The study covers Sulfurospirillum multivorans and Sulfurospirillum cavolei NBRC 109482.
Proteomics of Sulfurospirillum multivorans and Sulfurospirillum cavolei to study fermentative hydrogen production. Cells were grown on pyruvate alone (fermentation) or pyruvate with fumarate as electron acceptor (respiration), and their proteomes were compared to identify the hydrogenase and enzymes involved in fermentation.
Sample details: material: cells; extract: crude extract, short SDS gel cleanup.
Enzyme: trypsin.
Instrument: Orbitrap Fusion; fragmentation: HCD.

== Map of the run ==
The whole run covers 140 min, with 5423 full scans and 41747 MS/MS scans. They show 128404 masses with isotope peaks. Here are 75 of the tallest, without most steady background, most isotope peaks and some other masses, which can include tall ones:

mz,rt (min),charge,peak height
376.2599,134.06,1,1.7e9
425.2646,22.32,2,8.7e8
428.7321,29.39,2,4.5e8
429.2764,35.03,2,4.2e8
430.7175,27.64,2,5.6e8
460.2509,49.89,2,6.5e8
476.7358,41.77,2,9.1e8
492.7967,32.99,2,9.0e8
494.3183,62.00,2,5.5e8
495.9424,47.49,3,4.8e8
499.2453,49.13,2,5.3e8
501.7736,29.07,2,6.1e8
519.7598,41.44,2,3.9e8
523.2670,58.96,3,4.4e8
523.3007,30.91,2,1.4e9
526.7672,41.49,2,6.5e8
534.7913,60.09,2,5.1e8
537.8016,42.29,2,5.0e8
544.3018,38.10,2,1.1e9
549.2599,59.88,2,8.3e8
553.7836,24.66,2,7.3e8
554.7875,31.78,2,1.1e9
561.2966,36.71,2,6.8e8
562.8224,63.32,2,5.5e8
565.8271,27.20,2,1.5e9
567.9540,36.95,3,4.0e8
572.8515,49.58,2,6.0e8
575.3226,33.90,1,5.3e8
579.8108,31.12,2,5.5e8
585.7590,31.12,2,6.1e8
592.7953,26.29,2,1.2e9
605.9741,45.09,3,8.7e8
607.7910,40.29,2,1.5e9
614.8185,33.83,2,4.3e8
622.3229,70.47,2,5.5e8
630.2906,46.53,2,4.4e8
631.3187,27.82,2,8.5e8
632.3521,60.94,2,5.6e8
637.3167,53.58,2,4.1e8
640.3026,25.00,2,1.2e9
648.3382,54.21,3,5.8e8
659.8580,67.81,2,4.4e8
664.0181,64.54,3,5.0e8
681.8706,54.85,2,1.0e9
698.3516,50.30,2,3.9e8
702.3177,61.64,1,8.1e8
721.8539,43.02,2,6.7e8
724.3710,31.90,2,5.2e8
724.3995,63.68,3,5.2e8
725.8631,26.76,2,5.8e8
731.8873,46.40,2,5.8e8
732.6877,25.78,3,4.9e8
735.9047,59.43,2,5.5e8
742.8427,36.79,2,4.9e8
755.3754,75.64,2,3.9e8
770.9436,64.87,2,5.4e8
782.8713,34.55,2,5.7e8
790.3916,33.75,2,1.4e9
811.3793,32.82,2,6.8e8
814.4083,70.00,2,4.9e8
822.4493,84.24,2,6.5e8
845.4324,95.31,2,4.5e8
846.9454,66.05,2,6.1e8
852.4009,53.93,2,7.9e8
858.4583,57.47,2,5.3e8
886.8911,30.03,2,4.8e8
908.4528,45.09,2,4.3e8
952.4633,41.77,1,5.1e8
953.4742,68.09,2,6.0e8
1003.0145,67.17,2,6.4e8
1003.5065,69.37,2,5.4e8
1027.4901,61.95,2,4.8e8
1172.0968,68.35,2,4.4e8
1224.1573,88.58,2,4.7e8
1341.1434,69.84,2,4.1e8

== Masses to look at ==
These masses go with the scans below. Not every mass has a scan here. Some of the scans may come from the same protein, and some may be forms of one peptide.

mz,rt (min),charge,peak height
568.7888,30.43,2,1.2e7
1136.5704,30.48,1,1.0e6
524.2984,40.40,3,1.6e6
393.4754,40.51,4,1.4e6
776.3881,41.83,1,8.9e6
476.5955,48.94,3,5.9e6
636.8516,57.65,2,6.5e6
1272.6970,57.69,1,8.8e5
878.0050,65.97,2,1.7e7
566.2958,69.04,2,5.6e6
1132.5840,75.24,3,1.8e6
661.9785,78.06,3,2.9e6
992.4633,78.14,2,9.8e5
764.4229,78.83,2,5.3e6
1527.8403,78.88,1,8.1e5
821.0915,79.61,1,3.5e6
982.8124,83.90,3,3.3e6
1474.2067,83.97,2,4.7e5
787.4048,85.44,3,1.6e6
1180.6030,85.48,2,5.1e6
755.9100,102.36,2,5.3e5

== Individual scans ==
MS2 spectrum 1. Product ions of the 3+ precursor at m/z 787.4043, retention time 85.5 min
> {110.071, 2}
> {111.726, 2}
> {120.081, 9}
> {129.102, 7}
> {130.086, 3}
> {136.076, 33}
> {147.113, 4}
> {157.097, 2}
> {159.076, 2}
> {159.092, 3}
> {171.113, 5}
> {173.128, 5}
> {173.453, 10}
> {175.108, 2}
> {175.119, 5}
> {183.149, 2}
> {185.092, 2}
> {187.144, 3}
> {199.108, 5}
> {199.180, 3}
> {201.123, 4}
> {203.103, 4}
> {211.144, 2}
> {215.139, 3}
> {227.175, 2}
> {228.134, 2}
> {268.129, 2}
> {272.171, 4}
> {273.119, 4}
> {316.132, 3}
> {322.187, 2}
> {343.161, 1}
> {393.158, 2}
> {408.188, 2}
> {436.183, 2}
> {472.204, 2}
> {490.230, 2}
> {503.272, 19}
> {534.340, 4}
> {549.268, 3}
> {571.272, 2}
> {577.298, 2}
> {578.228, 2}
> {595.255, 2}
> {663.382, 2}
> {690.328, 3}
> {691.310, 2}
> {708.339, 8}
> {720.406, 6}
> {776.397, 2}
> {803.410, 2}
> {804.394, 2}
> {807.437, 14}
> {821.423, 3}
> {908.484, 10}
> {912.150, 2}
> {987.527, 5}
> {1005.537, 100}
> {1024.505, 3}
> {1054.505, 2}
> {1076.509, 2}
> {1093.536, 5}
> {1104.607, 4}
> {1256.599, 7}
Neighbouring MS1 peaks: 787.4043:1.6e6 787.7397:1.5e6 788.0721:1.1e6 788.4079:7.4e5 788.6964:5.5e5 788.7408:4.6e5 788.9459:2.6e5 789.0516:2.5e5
Match: TTMFNIITGNYVPTSGEVIFR
Confidence: secure, 99%
Assignments: 1005.537 y9 | 136.076 imm Y | 503.272 y9^2 | 807.437 y7 | 908.484 y8 | 120.081 imm F | 708.339 b6 | 1256.599 b11 | 720.406 y6 | 171.113 int. PT-CO | 987.527 y9-H2O | 175.119 y1 | 1093.536 b10 | 199.108 int. PT | 203.103 b2 | 1104.607 y10 | 273.119 int. TGN | 534.340 y4 | 690.328 b6-H2O | 821.423 b7 | 316.132 b3-H2O | 187.144 int. IT-CO | 215.139 int. IT | 199.180 int. II-CO | 691.310 b6-NH3 | 175.108 a2 | 185.092 b2-H2O | 595.255 b5 | 1076.509 b10-NH3 | 228.134 int. NI | 663.382 y5 | 227.175 int. II | 436.183 int. TGNY | 159.076 int. TG | 571.272 int. PTSGEV | 322.187 y2 | 472.204 int. PTSGE | 578.228 b5-NH3 | 804.394 b7-NH3 | 803.410 b7-H2O | 393.158 int. MFN | 343.161 int. PTSG

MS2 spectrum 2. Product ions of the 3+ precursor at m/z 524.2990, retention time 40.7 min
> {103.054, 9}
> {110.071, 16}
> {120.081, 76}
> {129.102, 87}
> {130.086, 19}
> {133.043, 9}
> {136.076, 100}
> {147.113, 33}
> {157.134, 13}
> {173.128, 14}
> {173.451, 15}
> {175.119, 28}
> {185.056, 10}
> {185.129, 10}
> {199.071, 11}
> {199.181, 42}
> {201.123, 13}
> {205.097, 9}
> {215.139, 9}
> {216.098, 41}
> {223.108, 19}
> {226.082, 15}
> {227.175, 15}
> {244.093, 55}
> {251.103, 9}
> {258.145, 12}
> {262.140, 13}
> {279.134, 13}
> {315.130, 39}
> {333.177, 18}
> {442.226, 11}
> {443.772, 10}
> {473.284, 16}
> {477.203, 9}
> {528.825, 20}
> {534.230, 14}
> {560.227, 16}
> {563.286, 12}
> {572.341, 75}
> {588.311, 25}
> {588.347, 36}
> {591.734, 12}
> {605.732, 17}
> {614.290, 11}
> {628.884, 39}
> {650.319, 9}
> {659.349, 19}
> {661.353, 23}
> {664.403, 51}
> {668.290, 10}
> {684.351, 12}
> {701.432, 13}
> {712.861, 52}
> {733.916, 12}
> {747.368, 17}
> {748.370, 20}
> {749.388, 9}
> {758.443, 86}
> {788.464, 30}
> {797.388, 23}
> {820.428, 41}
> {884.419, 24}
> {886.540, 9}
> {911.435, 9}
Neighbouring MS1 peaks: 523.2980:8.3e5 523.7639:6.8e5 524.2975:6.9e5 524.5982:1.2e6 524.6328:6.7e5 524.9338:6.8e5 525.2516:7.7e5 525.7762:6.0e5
Match: NEAISGLKPHHIVR
Confidence: secure, 99%
Assignments: 758.443 y6 | 572.341 y10^2 | 244.093 b2 | 664.403 y12^2 | 216.098 a2 | 628.884 y11^2 | 315.130 b3 | 175.119 y1 | 528.825 y9^2 | 110.071 imm H | 226.082 b2-H2O | 258.145 int. ISG | 443.772 y7^2 | 886.540 y7

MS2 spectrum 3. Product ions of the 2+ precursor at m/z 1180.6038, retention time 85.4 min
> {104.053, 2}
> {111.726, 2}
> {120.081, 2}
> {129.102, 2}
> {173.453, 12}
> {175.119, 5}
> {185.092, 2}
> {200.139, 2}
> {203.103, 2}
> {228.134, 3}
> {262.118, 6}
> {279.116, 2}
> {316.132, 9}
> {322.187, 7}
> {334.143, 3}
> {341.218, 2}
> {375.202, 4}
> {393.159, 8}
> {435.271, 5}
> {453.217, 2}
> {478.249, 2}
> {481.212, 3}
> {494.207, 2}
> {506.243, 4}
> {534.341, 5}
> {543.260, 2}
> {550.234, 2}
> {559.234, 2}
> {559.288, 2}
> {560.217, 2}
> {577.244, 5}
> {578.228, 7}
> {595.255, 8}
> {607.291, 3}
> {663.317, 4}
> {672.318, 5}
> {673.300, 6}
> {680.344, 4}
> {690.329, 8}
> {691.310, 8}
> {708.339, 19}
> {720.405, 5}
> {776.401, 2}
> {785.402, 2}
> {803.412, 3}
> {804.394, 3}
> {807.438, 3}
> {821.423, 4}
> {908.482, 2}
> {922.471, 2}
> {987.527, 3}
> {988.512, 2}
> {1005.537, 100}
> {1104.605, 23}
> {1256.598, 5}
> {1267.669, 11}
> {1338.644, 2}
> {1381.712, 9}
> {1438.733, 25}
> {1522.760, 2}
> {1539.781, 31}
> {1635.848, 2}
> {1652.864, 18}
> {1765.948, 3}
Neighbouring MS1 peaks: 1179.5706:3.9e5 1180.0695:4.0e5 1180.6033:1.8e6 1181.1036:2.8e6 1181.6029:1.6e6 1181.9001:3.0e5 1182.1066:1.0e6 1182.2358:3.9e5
Same neutral mass as scan 1, in a different charge state and at about the same time. Shared peaks include scan 1's y1, y2, y4, y6, y7, y8, y9 and y10.
Match: TTMFNIITGNYVPTSGEVIFR
Confidence: secure, 99%
Assignments: 1005.537 y9 | 1539.781 y14 | 1438.733 y13 | 1104.605 y10 | 708.339 b6 | 1652.864 y15 | 1267.669 y11 | 1381.712 y12 | 316.132 b3-H2O | 595.255 b5 | 690.329 b6-H2O | 691.310 b6-NH3 | 393.159 int. MFN | 578.228 b5-NH3 | 322.187 y2 | 262.118 int. FN | 435.271 y3 | 577.244 b5-H2O | 720.405 y6 | 175.119 y1 | 534.341 y4 | 1256.598 b11 | 821.423 b7 | 506.243 int. MFNI | 680.344 a6 | 375.202 int. FNI | 807.438 y7 | 334.143 b3 | 481.212 b4 | 1765.948 y16 | 803.412 b7-H2O | 987.527 y9-H2O | 804.394 b7-NH3 | 228.134 int. NI | 988.512 y9-NH3 | 185.092 b2-H2O | 120.081 imm F | 908.482 y8 | 203.103 b2 | 922.471 b8 | 1635.848 y15-NH3 | 1522.760 y14-NH3 | 341.218 int. NII | 1338.644 b12-NH3 | 104.053 imm M | 494.207 int. TMFN | 453.217 a4 | 279.116 int. MF | 200.139 int. NI-CO

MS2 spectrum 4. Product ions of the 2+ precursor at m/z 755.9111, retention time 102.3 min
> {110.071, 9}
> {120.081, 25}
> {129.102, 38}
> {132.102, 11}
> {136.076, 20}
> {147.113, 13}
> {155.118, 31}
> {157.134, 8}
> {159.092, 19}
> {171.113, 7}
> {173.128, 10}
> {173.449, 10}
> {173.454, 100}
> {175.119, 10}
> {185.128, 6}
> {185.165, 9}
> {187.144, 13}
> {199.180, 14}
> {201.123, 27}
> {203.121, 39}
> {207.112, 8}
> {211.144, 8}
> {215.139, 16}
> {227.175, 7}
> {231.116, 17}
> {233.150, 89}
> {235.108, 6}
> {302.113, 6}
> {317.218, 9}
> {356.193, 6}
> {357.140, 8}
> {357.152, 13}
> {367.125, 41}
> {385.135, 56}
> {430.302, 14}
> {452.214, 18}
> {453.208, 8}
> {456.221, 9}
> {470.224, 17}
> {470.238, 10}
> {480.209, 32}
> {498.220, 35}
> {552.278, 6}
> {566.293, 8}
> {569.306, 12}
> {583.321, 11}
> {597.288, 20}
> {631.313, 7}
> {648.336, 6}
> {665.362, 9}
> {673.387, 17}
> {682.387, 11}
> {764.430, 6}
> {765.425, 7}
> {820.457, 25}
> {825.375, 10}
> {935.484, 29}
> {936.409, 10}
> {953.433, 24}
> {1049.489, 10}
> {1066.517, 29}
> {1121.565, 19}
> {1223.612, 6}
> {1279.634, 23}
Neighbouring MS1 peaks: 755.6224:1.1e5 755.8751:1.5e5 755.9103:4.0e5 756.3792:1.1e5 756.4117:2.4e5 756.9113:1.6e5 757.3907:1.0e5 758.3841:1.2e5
Match: (pyro)-QGDTIVNNQLLVTL
Confidence: secure, 99%
Assignments: 233.150 y2 | 385.135 b4 | 367.125 b4-H2O | 498.220 b5 | 480.209 b5-H2O | 1066.517 b10 | 953.433 b9 | 597.288 b6 | 470.224 a5 | 215.139 y2-H2O | 357.152 int. NNQ | 132.102 y1 | 1049.489 b10-NH3 | 825.375 b8 | 936.409 b9-NH3 | 470.238 int. NNQL | 456.221 int. VNNQ | 357.140 a4 | 356.193 int. NQL
Likely co-fragmented peptide: VMGTWDFGADLGLK, 2+, precursor 755.37. Ions: 147.113 y1 | 231.116 b2 | 317.218 y3 | 430.302 y4 | 673.387 y7 | 820.457 y8 | 935.484 y9 | 1121.565 y10 | 1279.634 y12

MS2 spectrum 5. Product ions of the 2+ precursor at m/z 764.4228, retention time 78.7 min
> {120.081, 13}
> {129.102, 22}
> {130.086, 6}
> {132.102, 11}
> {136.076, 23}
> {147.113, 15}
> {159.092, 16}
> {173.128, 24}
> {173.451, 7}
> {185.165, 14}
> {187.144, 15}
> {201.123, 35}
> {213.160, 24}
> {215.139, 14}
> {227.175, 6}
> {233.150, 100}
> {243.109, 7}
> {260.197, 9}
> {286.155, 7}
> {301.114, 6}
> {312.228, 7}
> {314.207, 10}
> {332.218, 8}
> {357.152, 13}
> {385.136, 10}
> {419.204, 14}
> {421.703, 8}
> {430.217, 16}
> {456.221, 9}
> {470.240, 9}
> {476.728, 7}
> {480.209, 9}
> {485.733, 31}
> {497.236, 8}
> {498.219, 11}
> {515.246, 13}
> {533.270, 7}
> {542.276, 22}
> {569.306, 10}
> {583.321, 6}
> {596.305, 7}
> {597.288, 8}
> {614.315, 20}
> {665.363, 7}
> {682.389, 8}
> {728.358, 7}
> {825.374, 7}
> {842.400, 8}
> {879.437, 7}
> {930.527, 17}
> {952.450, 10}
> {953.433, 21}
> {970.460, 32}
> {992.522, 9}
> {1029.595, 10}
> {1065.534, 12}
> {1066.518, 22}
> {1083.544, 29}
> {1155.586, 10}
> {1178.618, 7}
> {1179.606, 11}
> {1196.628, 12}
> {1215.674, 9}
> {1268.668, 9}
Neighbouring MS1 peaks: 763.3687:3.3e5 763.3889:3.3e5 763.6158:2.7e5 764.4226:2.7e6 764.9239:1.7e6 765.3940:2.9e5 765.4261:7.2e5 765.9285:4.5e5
Compared with scan 4, this peptide measures about 17.02 Da heavier. Recurring here: scan 4's y1 and y2. Shifted by that mass: that scan's b5 to 515.246, b6 to 614.315, b8 to 842.400, b9 to 970.460, b10 to 1083.544.
Match: QGDTIVNNQLLVTL
Confidence: secure, 99%
Assignments: 233.150 y2 | 201.123 int. VT | 970.460 b9 | 1083.544 b10 | 173.128 int. VT-CO | 213.160 int. IV | 1066.518 b10-NH3 | 953.433 b9-NH3 | 614.315 b6 | 215.139 y2-H2O | 185.165 int. IV-CO | 515.246 b5 | 357.152 int. NNQ | 1065.534 b10-H2O | 1196.628 b11 | 132.102 y1 | 498.219 b5-NH3 | 1179.606 b11-NH3 | 385.136 b4-NH3 | 952.450 b9-H2O | 314.207 y3-H2O | 456.221 int. VNNQ | 470.240 int. NNQL | 597.288 b6-NH3 | 497.236 b5-H2O | 332.218 y3 | 842.400 b8 | 596.305 b6-H2O | 728.358 b7 | 243.109 int. NQ | 1178.618 b11-H2O | 825.374 b8-NH3 | 227.175 int. LL | 301.114 b3

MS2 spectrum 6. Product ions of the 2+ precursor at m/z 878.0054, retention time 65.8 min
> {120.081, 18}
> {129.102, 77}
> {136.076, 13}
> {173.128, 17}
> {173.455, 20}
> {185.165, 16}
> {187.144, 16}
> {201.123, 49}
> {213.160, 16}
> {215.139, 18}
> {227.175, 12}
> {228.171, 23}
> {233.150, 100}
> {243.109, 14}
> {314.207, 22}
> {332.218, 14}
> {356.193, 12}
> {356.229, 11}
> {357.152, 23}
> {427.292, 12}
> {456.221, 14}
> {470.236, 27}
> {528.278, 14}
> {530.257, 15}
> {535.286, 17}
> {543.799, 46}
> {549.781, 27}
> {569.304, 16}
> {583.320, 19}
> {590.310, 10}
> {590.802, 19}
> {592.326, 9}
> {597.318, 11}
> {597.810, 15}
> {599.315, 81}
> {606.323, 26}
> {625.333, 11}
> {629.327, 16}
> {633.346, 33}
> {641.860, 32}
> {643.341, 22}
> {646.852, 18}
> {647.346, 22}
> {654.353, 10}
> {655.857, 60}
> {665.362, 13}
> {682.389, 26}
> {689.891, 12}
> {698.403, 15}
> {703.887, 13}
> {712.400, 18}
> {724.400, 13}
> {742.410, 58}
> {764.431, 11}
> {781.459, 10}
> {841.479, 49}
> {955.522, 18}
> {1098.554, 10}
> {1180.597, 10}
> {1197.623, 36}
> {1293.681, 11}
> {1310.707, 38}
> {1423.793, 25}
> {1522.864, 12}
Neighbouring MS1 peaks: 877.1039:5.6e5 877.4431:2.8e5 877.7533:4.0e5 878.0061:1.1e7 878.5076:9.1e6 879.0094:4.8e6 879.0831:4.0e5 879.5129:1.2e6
Compared with scan 5, the neutral mass is about 227.17 Da heavier. Recurring here: scan 5's y2 and y3. Moved by the same mass: that scan's b3 to 528.278 (b5 here), b5 to 742.410 (b7 here), b6 to 841.479 (b8 here), b7 to 955.522 (b9 here), b9 to 1197.623 (b11 here).
Match: VKQGDTIVNNQLLVTL
Confidence: secure, 99%
Assignments: 233.150 y2 | 599.315 b11^2 | 655.857 b12^2 | 742.410 b7 | 841.479 b8 | 201.123 int. VT | 1310.707 b12 | 1197.623 b11 | 470.236 int. NNQL | 1423.793 b13 | 228.171 b2 | 357.152 int. NNQ | 647.346 b12-NH3^2 | 314.207 y3-H2O | 590.802 b11-NH3^2 | 215.139 y2-H2O | 712.400 b13^2 | 646.852 b12-H2O^2 | 955.522 b9 | 173.128 int. VT-CO | 535.286 b10^2 | 213.160 int. IV | 629.327 b6 | 185.165 int. IV-CO | 456.221 int. VNNQ | 528.278 b5 | 332.218 y3 | 243.109 int. NQ | 703.887 b13-NH3^2 | 724.400 b7-H2O | 427.292 y4-H2O | 227.175 int. LL | 356.193 int. NQL | 1522.864 b14 | 1293.681 b12-NH3 | 356.229 b3 | 590.310 b11-H2O^2 | 1180.597 b11-NH3

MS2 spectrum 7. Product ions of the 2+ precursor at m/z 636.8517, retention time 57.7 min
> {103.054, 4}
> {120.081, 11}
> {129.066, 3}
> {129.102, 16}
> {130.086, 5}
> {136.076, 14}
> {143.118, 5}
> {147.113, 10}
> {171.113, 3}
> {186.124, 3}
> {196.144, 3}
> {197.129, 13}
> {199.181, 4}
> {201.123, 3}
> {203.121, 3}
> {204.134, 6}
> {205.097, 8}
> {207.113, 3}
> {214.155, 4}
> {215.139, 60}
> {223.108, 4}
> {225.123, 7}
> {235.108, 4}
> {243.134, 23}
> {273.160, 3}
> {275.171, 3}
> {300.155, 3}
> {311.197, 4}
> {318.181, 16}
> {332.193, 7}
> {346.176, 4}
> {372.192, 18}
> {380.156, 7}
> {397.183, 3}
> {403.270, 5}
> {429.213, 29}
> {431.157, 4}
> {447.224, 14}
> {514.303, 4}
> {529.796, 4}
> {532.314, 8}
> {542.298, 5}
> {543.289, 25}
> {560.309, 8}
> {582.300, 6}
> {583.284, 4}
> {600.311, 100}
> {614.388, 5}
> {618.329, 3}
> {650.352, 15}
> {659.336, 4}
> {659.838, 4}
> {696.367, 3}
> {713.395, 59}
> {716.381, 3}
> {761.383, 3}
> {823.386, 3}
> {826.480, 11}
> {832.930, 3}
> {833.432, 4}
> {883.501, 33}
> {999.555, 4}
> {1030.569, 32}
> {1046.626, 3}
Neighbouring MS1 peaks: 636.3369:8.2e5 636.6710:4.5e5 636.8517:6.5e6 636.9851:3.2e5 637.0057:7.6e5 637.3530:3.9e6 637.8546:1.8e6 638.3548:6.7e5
Match: EIFGLIGPNGAGK
Confidence: secure, 99%
Assignments: 600.311 y7 | 215.139 a2 | 713.395 y8 | 883.501 y10 | 1030.569 y11 | 429.213 b4-H2O | 543.289 y6 | 243.134 b2 | 372.192 b3-H2O | 318.181 int. IFG | 129.102 y1-H2O | 447.224 b4 | 120.081 imm F | 826.480 y9 | 147.113 y1 | 532.314 a5 | 560.309 b5 | 205.097 int. FG | 332.193 y4 | 225.123 b2-H2O | 204.134 y2 | 542.298 b5-H2O | 143.118 int. GL-CO | 130.086 y1-NH3 | 583.284 y7-NH3 | 397.183 int. PNGAG | 186.124 y2-H2O | 129.066 int. GA | 275.171 y3 | 696.367 y8-NH3 | 171.113 int. GL

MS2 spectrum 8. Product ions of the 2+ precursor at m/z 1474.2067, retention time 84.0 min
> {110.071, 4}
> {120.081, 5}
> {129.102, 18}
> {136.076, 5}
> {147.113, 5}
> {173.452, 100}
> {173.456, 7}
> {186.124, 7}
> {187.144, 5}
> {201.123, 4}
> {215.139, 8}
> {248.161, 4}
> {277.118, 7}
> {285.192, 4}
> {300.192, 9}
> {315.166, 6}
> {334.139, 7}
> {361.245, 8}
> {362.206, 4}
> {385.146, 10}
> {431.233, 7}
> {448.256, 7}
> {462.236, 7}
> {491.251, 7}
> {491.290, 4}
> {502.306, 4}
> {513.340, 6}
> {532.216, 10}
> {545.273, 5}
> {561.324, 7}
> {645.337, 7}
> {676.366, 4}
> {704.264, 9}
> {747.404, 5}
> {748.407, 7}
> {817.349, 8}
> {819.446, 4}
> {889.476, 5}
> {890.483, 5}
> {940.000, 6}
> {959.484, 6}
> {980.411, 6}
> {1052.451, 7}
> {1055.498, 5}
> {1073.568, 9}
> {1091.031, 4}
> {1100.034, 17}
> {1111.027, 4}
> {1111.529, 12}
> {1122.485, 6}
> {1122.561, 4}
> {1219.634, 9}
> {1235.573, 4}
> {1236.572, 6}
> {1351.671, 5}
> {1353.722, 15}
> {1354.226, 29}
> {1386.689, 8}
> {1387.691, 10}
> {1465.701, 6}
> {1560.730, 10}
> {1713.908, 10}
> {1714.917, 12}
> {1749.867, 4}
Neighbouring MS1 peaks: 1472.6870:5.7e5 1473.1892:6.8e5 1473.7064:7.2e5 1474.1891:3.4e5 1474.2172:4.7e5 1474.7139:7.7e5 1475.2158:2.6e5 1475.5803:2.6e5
Match: TIFEGKPADAIQ(deam)DPEVIAAYLGDFHND
Confidence: uncertain, 50%
Runners-up: TIFEGKPADAIQDPEVIAAYLGDFHND isolated at M+1, uncertain, 50%
The extra dalton could be deamidation or an isotope peak.
Assignments (top candidate): 532.216 y4 | 385.146 y3 | 1560.730 y14 | 704.264 y6 | 215.139 b2 | 817.349 y7 | 491.251 b4 | 334.139 int. FEG | 462.236 int. FEGK | 315.166 int. EGK | 959.484 b9 | 1122.485 y10 | 980.411 y8 | 1465.701 parent-NH3^2 | 1236.572 y11+i | 120.081 imm F | 136.076 imm Y | 187.144 a2 | 676.366 b6 | 362.206 b3 | 110.071 imm H | 1235.573 y11

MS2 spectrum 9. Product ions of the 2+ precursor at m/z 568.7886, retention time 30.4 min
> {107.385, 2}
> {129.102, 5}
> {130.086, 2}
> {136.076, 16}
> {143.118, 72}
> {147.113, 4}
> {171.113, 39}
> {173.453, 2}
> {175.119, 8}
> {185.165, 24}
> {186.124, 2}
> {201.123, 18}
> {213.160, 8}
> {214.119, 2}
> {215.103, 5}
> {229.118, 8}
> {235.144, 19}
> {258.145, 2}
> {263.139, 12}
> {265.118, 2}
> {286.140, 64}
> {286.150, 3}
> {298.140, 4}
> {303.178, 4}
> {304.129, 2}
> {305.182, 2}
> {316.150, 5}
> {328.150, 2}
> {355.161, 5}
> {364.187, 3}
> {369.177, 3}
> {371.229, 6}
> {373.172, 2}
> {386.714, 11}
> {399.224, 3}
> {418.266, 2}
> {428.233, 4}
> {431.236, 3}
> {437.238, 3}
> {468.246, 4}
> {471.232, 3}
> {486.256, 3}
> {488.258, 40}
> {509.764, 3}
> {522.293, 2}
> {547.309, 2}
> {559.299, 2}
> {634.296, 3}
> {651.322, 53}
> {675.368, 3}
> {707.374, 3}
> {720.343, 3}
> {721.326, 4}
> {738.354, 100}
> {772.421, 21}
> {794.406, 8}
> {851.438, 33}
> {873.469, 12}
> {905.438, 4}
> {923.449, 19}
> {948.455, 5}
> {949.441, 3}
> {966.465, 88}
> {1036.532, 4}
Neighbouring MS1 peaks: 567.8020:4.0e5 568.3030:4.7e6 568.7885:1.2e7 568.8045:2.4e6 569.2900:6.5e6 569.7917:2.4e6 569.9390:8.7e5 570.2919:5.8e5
Match: AVDLSYGQQR
Confidence: secure, 99%
Assignments: 738.354 y6 | 966.465 y8 | 143.118 a2 | 286.140 b3 | 651.322 y5 | 488.258 y4 | 171.113 b2 | 851.438 y7 | 201.123 int. LS | 136.076 imm Y | 175.119 y1 | 229.118 int. DL | 371.229 a4 | 316.150 int. DLS | 215.103 int. VD | 948.455 y8-H2O | 468.246 b5-H2O | 298.140 int. DLS-H2O | 303.178 y2 | 721.326 y6-NH3 | 431.236 y3 | 949.441 y8-NH3 | 486.256 b5 | 720.343 y6-H2O | 286.150 y2-NH3 | 471.232 y4-NH3 | 634.296 y5-NH3 | 399.224 b4 | 258.145 a3
Likely co-fragmented peptide: VYTPQEISAK, 2+, precursor 568.30. Ions: 147.113 y1 | 263.139 b2 | 305.182 y3 | 364.187 b3 | 418.266 y4 | 547.309 y5 | 675.368 y6 | 772.421 y7 | 873.469 y8 | 1036.532 y9

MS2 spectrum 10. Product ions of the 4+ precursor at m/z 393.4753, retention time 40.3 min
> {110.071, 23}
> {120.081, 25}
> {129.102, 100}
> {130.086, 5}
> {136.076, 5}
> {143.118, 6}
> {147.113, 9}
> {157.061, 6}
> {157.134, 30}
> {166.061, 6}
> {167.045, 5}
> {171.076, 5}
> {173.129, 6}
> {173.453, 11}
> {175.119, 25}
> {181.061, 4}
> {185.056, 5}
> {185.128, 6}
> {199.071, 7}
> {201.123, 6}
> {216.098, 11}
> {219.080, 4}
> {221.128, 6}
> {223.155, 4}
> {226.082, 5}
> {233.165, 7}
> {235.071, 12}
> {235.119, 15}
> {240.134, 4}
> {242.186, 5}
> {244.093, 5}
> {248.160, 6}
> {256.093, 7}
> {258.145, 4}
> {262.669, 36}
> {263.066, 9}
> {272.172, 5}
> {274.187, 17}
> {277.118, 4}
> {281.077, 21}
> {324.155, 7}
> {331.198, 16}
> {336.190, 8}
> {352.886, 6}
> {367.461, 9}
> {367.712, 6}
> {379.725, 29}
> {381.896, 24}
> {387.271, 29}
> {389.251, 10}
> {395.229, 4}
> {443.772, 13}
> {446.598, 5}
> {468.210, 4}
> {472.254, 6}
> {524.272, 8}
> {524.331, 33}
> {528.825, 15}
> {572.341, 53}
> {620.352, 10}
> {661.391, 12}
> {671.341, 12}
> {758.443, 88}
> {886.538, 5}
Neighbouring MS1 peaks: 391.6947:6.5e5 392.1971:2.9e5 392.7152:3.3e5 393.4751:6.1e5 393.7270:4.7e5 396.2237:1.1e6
The same neutral mass as scan 2, at another charge and at about the same time. The peaks in common include that scan's b2, y1, y6, y7, y7^2, y9^2 and y10^2.
Match: NEAISGLKPHHIVR
Confidence: secure, 99%
Assignments: 758.443 y6 | 572.341 y10^2 | 262.669 y4^2 | 524.331 y4 | 157.134 int. AI-CO | 387.271 y3 | 379.725 y6^2 | 175.119 y1 | 381.896 y10^3 | 110.071 imm H | 274.187 y2 | 331.198 y5^2 | 235.119 int. PH | 528.825 y9^2 | 443.772 y7^2 | 661.391 y5 | 216.098 a2 | 352.886 y9^3 | 185.128 int. AI | 201.123 int. IS | 173.129 int. IS-CO | 226.082 b2-H2O | 244.093 b2 | 242.186 int. LK | 886.538 y7 | 258.145 int. ISG | 240.134 int. ISG-H2O

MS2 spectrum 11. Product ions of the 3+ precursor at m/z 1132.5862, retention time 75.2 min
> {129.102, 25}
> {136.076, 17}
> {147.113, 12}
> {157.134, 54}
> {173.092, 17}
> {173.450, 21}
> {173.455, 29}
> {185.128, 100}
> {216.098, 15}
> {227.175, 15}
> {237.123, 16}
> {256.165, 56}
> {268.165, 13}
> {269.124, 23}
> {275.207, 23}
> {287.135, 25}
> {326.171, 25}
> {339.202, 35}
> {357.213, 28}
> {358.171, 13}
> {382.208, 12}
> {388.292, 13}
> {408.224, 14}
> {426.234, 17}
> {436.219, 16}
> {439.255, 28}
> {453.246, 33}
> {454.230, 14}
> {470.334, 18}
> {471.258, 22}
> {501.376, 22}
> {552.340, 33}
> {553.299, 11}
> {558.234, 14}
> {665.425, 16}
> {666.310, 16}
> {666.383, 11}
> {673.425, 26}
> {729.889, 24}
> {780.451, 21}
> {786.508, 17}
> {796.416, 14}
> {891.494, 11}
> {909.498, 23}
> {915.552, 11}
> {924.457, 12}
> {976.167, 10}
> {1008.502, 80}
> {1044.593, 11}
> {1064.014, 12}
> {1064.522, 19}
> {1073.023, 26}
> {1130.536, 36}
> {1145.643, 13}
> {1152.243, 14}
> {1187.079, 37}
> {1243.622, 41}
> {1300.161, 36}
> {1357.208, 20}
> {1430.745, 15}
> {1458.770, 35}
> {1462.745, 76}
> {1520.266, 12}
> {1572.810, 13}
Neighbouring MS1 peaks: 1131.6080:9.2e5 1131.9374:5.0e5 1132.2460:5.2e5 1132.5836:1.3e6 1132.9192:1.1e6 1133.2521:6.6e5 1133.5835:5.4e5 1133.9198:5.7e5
Match: ALATNPDLLLLDEPAAGM(ox)NPSETEELGDIIKK isolated at M+1
Confidence: secure, 98%
Assignments: 185.128 b2 | 1008.502 y19^2 | 1462.745 y27^2 | 256.165 b3 | 157.134 a2 | 1243.622 y23^2 | 1187.079 y22^2 | 1300.161 y24^2 | 1130.536 y21^2 | 1458.770 y13 | 339.202 b4-H2O | 552.340 int. PDLLL | 453.246 b5-H2O | 357.213 b4 | 439.255 int. PDLL | 673.425 y6 | 1073.023 y20^2 | 326.171 int. PDL | 287.135 int. ATN | 129.102 y1-H2O | 729.889 y13^2 | 269.124 int. ATN-H2O | 909.498 b9 | 275.207 y2 | 471.258 b5 | 501.376 y4 | 1064.522 y20-H2O^2+i | 786.508 y7 | 173.092 int. AT | 665.425 int. PDLLLL | 666.310 b7-NH3 | 227.175 int. LL | 216.098 int. TN | 1430.745 y27-CH4SO^2 | 454.230 b5-NH3 | 796.416 b8 | 558.234 int. PAAGM(ox)N | 1145.643 y10 | 388.292 y3 | 1572.810 y14 | 147.113 y1 | 924.457 y17^2 | 1064.014 y20-H2O^2 | 891.494 b9-H2O | 915.552 y8 | 1044.593 y9

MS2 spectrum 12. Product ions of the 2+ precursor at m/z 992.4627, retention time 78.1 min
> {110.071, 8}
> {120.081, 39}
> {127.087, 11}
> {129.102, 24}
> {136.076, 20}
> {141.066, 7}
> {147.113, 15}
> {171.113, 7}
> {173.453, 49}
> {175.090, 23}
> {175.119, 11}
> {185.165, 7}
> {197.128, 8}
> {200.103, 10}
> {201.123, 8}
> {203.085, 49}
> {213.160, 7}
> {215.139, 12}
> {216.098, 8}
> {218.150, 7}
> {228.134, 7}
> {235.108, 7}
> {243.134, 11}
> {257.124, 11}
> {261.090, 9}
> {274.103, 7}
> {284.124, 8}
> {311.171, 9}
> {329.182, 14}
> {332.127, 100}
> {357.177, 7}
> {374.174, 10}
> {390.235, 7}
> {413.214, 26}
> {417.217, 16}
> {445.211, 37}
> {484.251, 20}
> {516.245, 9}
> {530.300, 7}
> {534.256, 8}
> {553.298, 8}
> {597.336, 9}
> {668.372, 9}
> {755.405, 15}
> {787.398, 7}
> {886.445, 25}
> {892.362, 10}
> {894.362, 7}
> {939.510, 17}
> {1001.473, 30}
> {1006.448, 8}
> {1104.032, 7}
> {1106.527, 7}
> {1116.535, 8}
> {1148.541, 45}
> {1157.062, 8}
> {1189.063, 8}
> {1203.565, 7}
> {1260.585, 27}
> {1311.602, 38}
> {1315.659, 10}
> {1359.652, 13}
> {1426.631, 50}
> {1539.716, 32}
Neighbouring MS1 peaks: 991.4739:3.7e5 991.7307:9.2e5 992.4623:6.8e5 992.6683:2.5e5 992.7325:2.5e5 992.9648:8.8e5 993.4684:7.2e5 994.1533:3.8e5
Match: AMEILDYFDMSALAHEK
Confidence: secure, 99%
Assignments: 332.127 b3 | 1426.631 y12 | 203.085 b2 | 1148.541 y10 | 120.081 imm F | 1311.602 y11 | 445.211 b4 | 1539.716 y13 | 1001.473 y9 | 413.214 y3 | 886.445 y8 | 129.102 y1-H2O | 175.090 a2 | 136.076 imm Y | 484.251 y4 | 417.217 a4 | 755.405 y7 | 147.113 y1 | 215.139 int. EI-CO | 243.134 int. EI | 374.174 int. MEI | 668.372 y6 | 597.336 y5 | 261.090 int. ME | 110.071 imm H

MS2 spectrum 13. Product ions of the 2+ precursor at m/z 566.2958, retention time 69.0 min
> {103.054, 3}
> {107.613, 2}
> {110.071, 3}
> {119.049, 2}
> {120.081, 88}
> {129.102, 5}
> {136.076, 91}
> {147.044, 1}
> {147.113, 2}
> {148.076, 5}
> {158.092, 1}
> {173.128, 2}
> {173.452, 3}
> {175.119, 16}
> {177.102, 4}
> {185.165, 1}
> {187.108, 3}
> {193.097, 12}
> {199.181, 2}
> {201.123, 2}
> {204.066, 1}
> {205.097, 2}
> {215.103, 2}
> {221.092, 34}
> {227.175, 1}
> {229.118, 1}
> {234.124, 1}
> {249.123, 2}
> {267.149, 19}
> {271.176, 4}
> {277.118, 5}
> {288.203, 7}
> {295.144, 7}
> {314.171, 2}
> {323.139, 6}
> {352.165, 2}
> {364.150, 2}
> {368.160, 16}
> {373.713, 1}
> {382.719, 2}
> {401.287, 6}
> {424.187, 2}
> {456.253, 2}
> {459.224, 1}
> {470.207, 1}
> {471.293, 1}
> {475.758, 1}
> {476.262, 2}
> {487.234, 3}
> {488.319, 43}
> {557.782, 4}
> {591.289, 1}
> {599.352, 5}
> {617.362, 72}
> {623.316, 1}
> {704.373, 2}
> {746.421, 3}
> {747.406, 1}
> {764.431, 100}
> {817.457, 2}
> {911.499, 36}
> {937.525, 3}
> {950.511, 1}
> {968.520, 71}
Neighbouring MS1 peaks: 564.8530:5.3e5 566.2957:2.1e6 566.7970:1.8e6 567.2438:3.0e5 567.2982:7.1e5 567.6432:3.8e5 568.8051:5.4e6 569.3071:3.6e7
Match: YGFFESIIR
Confidence: secure, 99%
Assignments: 764.431 y6 | 136.076 imm Y | 120.081 imm F | 617.362 y5 | 968.520 y8 | 488.319 y4 | 911.499 y7 | 221.092 b2 | 267.149 int. FF-CO | 175.119 y1 | 368.160 b3 | 193.097 a2 | 295.144 int. FF | 288.203 y2 | 401.287 y3 | 599.352 y5-H2O | 277.118 int. FE | 271.176 y2-NH3 | 177.102 int. GF-CO | 557.782 parent-NH3^2 | 746.421 y6-H2O | 201.123 int. SI | 382.719 y6^2 | 364.150 int. FES | 205.097 int. GF | 249.123 int. FE-CO | 352.165 int. GFF | 456.253 y7^2 | 424.187 int. FFE | 199.181 int. II-CO | 173.128 int. SI-CO | 950.511 y8-H2O | 471.293 y4-NH3 | 747.406 y6-NH3 | 158.092 y1-NH3 | 475.758 y8-H2O^2 | 227.175 int. II | 373.713 y6-H2O^2

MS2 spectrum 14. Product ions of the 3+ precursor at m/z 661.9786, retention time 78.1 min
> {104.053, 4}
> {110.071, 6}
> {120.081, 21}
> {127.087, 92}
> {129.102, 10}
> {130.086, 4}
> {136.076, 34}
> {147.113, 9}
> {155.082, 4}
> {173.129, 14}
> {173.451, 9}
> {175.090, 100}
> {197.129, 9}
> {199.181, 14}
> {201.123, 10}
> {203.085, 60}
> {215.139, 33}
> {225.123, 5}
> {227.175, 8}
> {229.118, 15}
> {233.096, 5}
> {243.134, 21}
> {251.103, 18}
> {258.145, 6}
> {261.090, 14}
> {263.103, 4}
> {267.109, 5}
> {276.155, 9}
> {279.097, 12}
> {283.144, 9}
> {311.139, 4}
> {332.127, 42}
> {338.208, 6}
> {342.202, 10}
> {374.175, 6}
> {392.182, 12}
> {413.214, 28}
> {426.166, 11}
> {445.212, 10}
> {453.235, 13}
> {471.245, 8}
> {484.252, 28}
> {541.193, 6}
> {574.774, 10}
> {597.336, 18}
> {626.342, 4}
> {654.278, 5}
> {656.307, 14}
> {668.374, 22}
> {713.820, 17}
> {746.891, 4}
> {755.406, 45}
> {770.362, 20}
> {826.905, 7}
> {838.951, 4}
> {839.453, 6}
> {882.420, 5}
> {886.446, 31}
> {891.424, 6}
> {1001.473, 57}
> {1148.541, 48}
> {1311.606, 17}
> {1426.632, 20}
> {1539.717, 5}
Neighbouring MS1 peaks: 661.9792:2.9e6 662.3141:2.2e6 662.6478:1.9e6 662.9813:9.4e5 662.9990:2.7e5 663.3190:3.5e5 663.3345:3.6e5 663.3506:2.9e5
The same neutral mass as scan 12, in a different charge state and at about the same time. Shared peaks include that scan's y6, y7, y8, y9, y10, y11, y12 and y13.
Match: AMEILDYFDMSALAHEK
Confidence: secure, 99%
Assignments: 175.090 a2 | 203.085 b2 | 1001.473 y9 | 1148.541 y10 | 755.406 y7 | 332.127 b3 | 136.076 imm Y | 215.139 int. EI-CO | 886.446 y8 | 413.214 y3 | 484.252 y4 | 668.374 y6 | 243.134 int. EI | 120.081 imm F | 770.362 y13^2 | 1426.632 y12 | 597.336 y5 | 251.103 int. DY-CO | 713.820 y12^2 | 1311.606 y11 | 229.118 int. LD | 261.090 int. ME | 656.307 y11^2 | 199.181 int. IL-CO | 279.097 int. DY | 392.182 int. LDY | 426.166 int. DYF | 342.202 int. ILD | 201.123 int. LD-CO | 445.212 b4 | 129.102 y1-H2O | 574.774 y10^2 | 147.113 y1 | 276.155 y2 | 283.144 int. YF-CO | 471.245 int. EILD | 227.175 int. IL | 826.905 y14^2 | 258.145 y2-H2O | 891.424 y15^2 | 541.193 int. DYFD | 110.071 imm H | 374.175 int. MEI | 1539.717 y13 | 882.420 y15-H2O^2 | 233.096 int. ME-CO | 267.109 int. HE | 225.123 int. EI-H2O | 263.103 int. FD | 311.139 int. YF | 130.086 y1-NH3 | 104.053 imm M

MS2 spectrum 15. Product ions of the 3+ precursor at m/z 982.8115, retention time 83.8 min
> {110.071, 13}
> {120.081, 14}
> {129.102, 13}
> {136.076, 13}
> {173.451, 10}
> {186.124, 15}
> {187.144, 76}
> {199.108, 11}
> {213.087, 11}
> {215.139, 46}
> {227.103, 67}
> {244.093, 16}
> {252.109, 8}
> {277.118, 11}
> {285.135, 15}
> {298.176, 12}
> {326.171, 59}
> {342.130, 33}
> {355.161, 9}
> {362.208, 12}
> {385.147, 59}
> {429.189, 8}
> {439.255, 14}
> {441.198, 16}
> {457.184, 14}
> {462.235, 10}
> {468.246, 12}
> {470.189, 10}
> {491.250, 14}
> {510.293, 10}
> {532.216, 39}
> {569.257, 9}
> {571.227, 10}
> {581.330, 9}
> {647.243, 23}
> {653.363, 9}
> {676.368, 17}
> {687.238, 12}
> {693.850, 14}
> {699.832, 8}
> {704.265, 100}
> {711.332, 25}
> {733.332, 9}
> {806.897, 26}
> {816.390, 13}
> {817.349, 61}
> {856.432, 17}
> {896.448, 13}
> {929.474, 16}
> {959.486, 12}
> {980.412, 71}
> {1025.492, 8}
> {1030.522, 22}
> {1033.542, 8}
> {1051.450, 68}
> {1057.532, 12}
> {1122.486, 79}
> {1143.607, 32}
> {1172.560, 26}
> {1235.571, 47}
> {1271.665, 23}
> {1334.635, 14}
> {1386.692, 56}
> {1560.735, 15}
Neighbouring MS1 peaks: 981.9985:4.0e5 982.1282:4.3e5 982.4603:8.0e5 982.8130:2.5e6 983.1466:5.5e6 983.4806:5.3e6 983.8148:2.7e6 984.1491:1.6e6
Match: TIFEGKPADAIQDPEVIAAYLGDFHND
Confidence: secure, 99%
Assignments: 704.265 y6 | 1122.486 y10 | 187.144 a2 | 980.412 y8 | 1051.450 y9 | 227.103 int. PE | 817.349 y7 | 326.171 int. PEV | 385.147 y3 | 1386.692 b13 | 1235.571 y11 | 215.139 b2 | 532.216 y4 | 342.130 int. DPE | 1143.607 b11 | 806.897 b15^2 | 647.243 y5 | 1271.665 b12 | 1030.522 b10 | 676.368 b6 | 856.432 b16^2 | 441.198 int. DPEV | 244.093 int. QD | 1560.735 y14 | 285.135 int. FH | 186.124 int. GK | 120.081 imm F | 491.250 b4 | 457.184 int. GDFH | 1334.635 y12 | 439.255 int. PEVI | 693.850 b13^2 | 136.076 imm Y | 110.071 imm H | 959.486 b9 | 362.208 b3 | 687.238 y6-NH3 | 468.246 int. PADAI | 199.108 int. PE-CO | 277.118 int. FE | 213.087 int. DP | 470.189 int. QDPE | 510.293 int. PEVIA | 462.235 int. FEGK | 355.161 int. PADA | 581.330 int. PEVIAA | 252.109 int. HN

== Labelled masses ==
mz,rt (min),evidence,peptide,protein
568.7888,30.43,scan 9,AVDLSYGQQR,"Amino acid ABC transporter, ATP-binding protein LivG-like (A0AA86ALP4)"
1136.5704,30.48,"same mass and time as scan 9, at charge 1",AVDLSYGQQR,"Amino acid ABC transporter, ATP-binding protein LivG-like (A0AA86ALP4)"
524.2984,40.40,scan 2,NEAISGLKPHHIVR,"Amino acid ABC transporter, ATP-binding protein LivG-like (A0AA86ALP4)"
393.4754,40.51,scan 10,NEAISGLKPHHIVR,"Amino acid ABC transporter, ATP-binding protein LivG-like (A0AA86ALP4)"
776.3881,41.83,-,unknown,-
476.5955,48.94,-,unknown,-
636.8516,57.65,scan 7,EIFGLIGPNGAGK,"Amino acid ABC transporter, ATP-binding protein LivG-like (A0AA86ALP4)"
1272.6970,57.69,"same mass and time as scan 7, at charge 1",EIFGLIGPNGAGK,"Amino acid ABC transporter, ATP-binding protein LivG-like (A0AA86ALP4)"
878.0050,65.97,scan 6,VKQGDTIVNNQLLVTL,Oxaloacetate decarboxylase alpha chain (A0AA86E1R8)
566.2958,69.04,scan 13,YGFFESIIR,"Amino acid ABC transporter, ATP-binding protein LivG-like (A0AA86ALP4)"
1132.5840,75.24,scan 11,ALATNPDLLLLDEPAAGM(ox)NPSETEELGDIIKK isolated at M+1,"Amino acid ABC transporter, ATP-binding protein LivG-like (A0AA86ALP4)"
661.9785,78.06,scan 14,AMEILDYFDMSALAHEK,"Amino acid ABC transporter, ATP-binding protein LivG-like (A0AA86ALP4)"
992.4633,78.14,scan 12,AMEILDYFDMSALAHEK,"Amino acid ABC transporter, ATP-binding protein LivG-like (A0AA86ALP4)"
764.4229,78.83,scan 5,QGDTIVNNQLLVTL,Oxaloacetate decarboxylase alpha chain (A0AA86E1R8)
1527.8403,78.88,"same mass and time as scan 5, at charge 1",QGDTIVNNQLLVTL,Oxaloacetate decarboxylase alpha chain (A0AA86E1R8)
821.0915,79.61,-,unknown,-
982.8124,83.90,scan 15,TIFEGKPADAIQDPEVIAAYLGDFHND,"Amino acid ABC transporter, ATP-binding protein LivG-like (A0AA86ALP4)"
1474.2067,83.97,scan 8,TIFEGKPADAIQ(deam)DPEVIAAYLGDFHND (uncertain),"Amino acid ABC transporter, ATP-binding protein LivG-like (A0AA86ALP4)"
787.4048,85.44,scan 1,TTMFNIITGNYVPTSGEVIFR,"Amino acid ABC transporter, ATP-binding protein LivG-like (A0AA86ALP4)"
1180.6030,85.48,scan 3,TTMFNIITGNYVPTSGEVIFR,"Amino acid ABC transporter, ATP-binding protein LivG-like (A0AA86ALP4)"
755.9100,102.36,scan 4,(pyro)-QGDTIVNNQLLVTL,Oxaloacetate decarboxylase alpha chain (A0AA86E1R8)

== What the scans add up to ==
- Scans 1, 2, 3, 7, 8, 9, 10, 11, 12, 13, 14 and 15: 8 peptides of Amino acid ABC transporter, ATP-binding protein LivG-like (SMUL_0642, A0AA86ALP4). These scans cover residues 29-76, 108-116, 131-157, 164-195 and 229-255 of its 255 residues.
- Scans 4, 5 and 6: 2 peptides of Oxaloacetate decarboxylase alpha chain (SMUL_0789, A0AA86E1R8). These scans cover residues 589-604 of its 604 residues.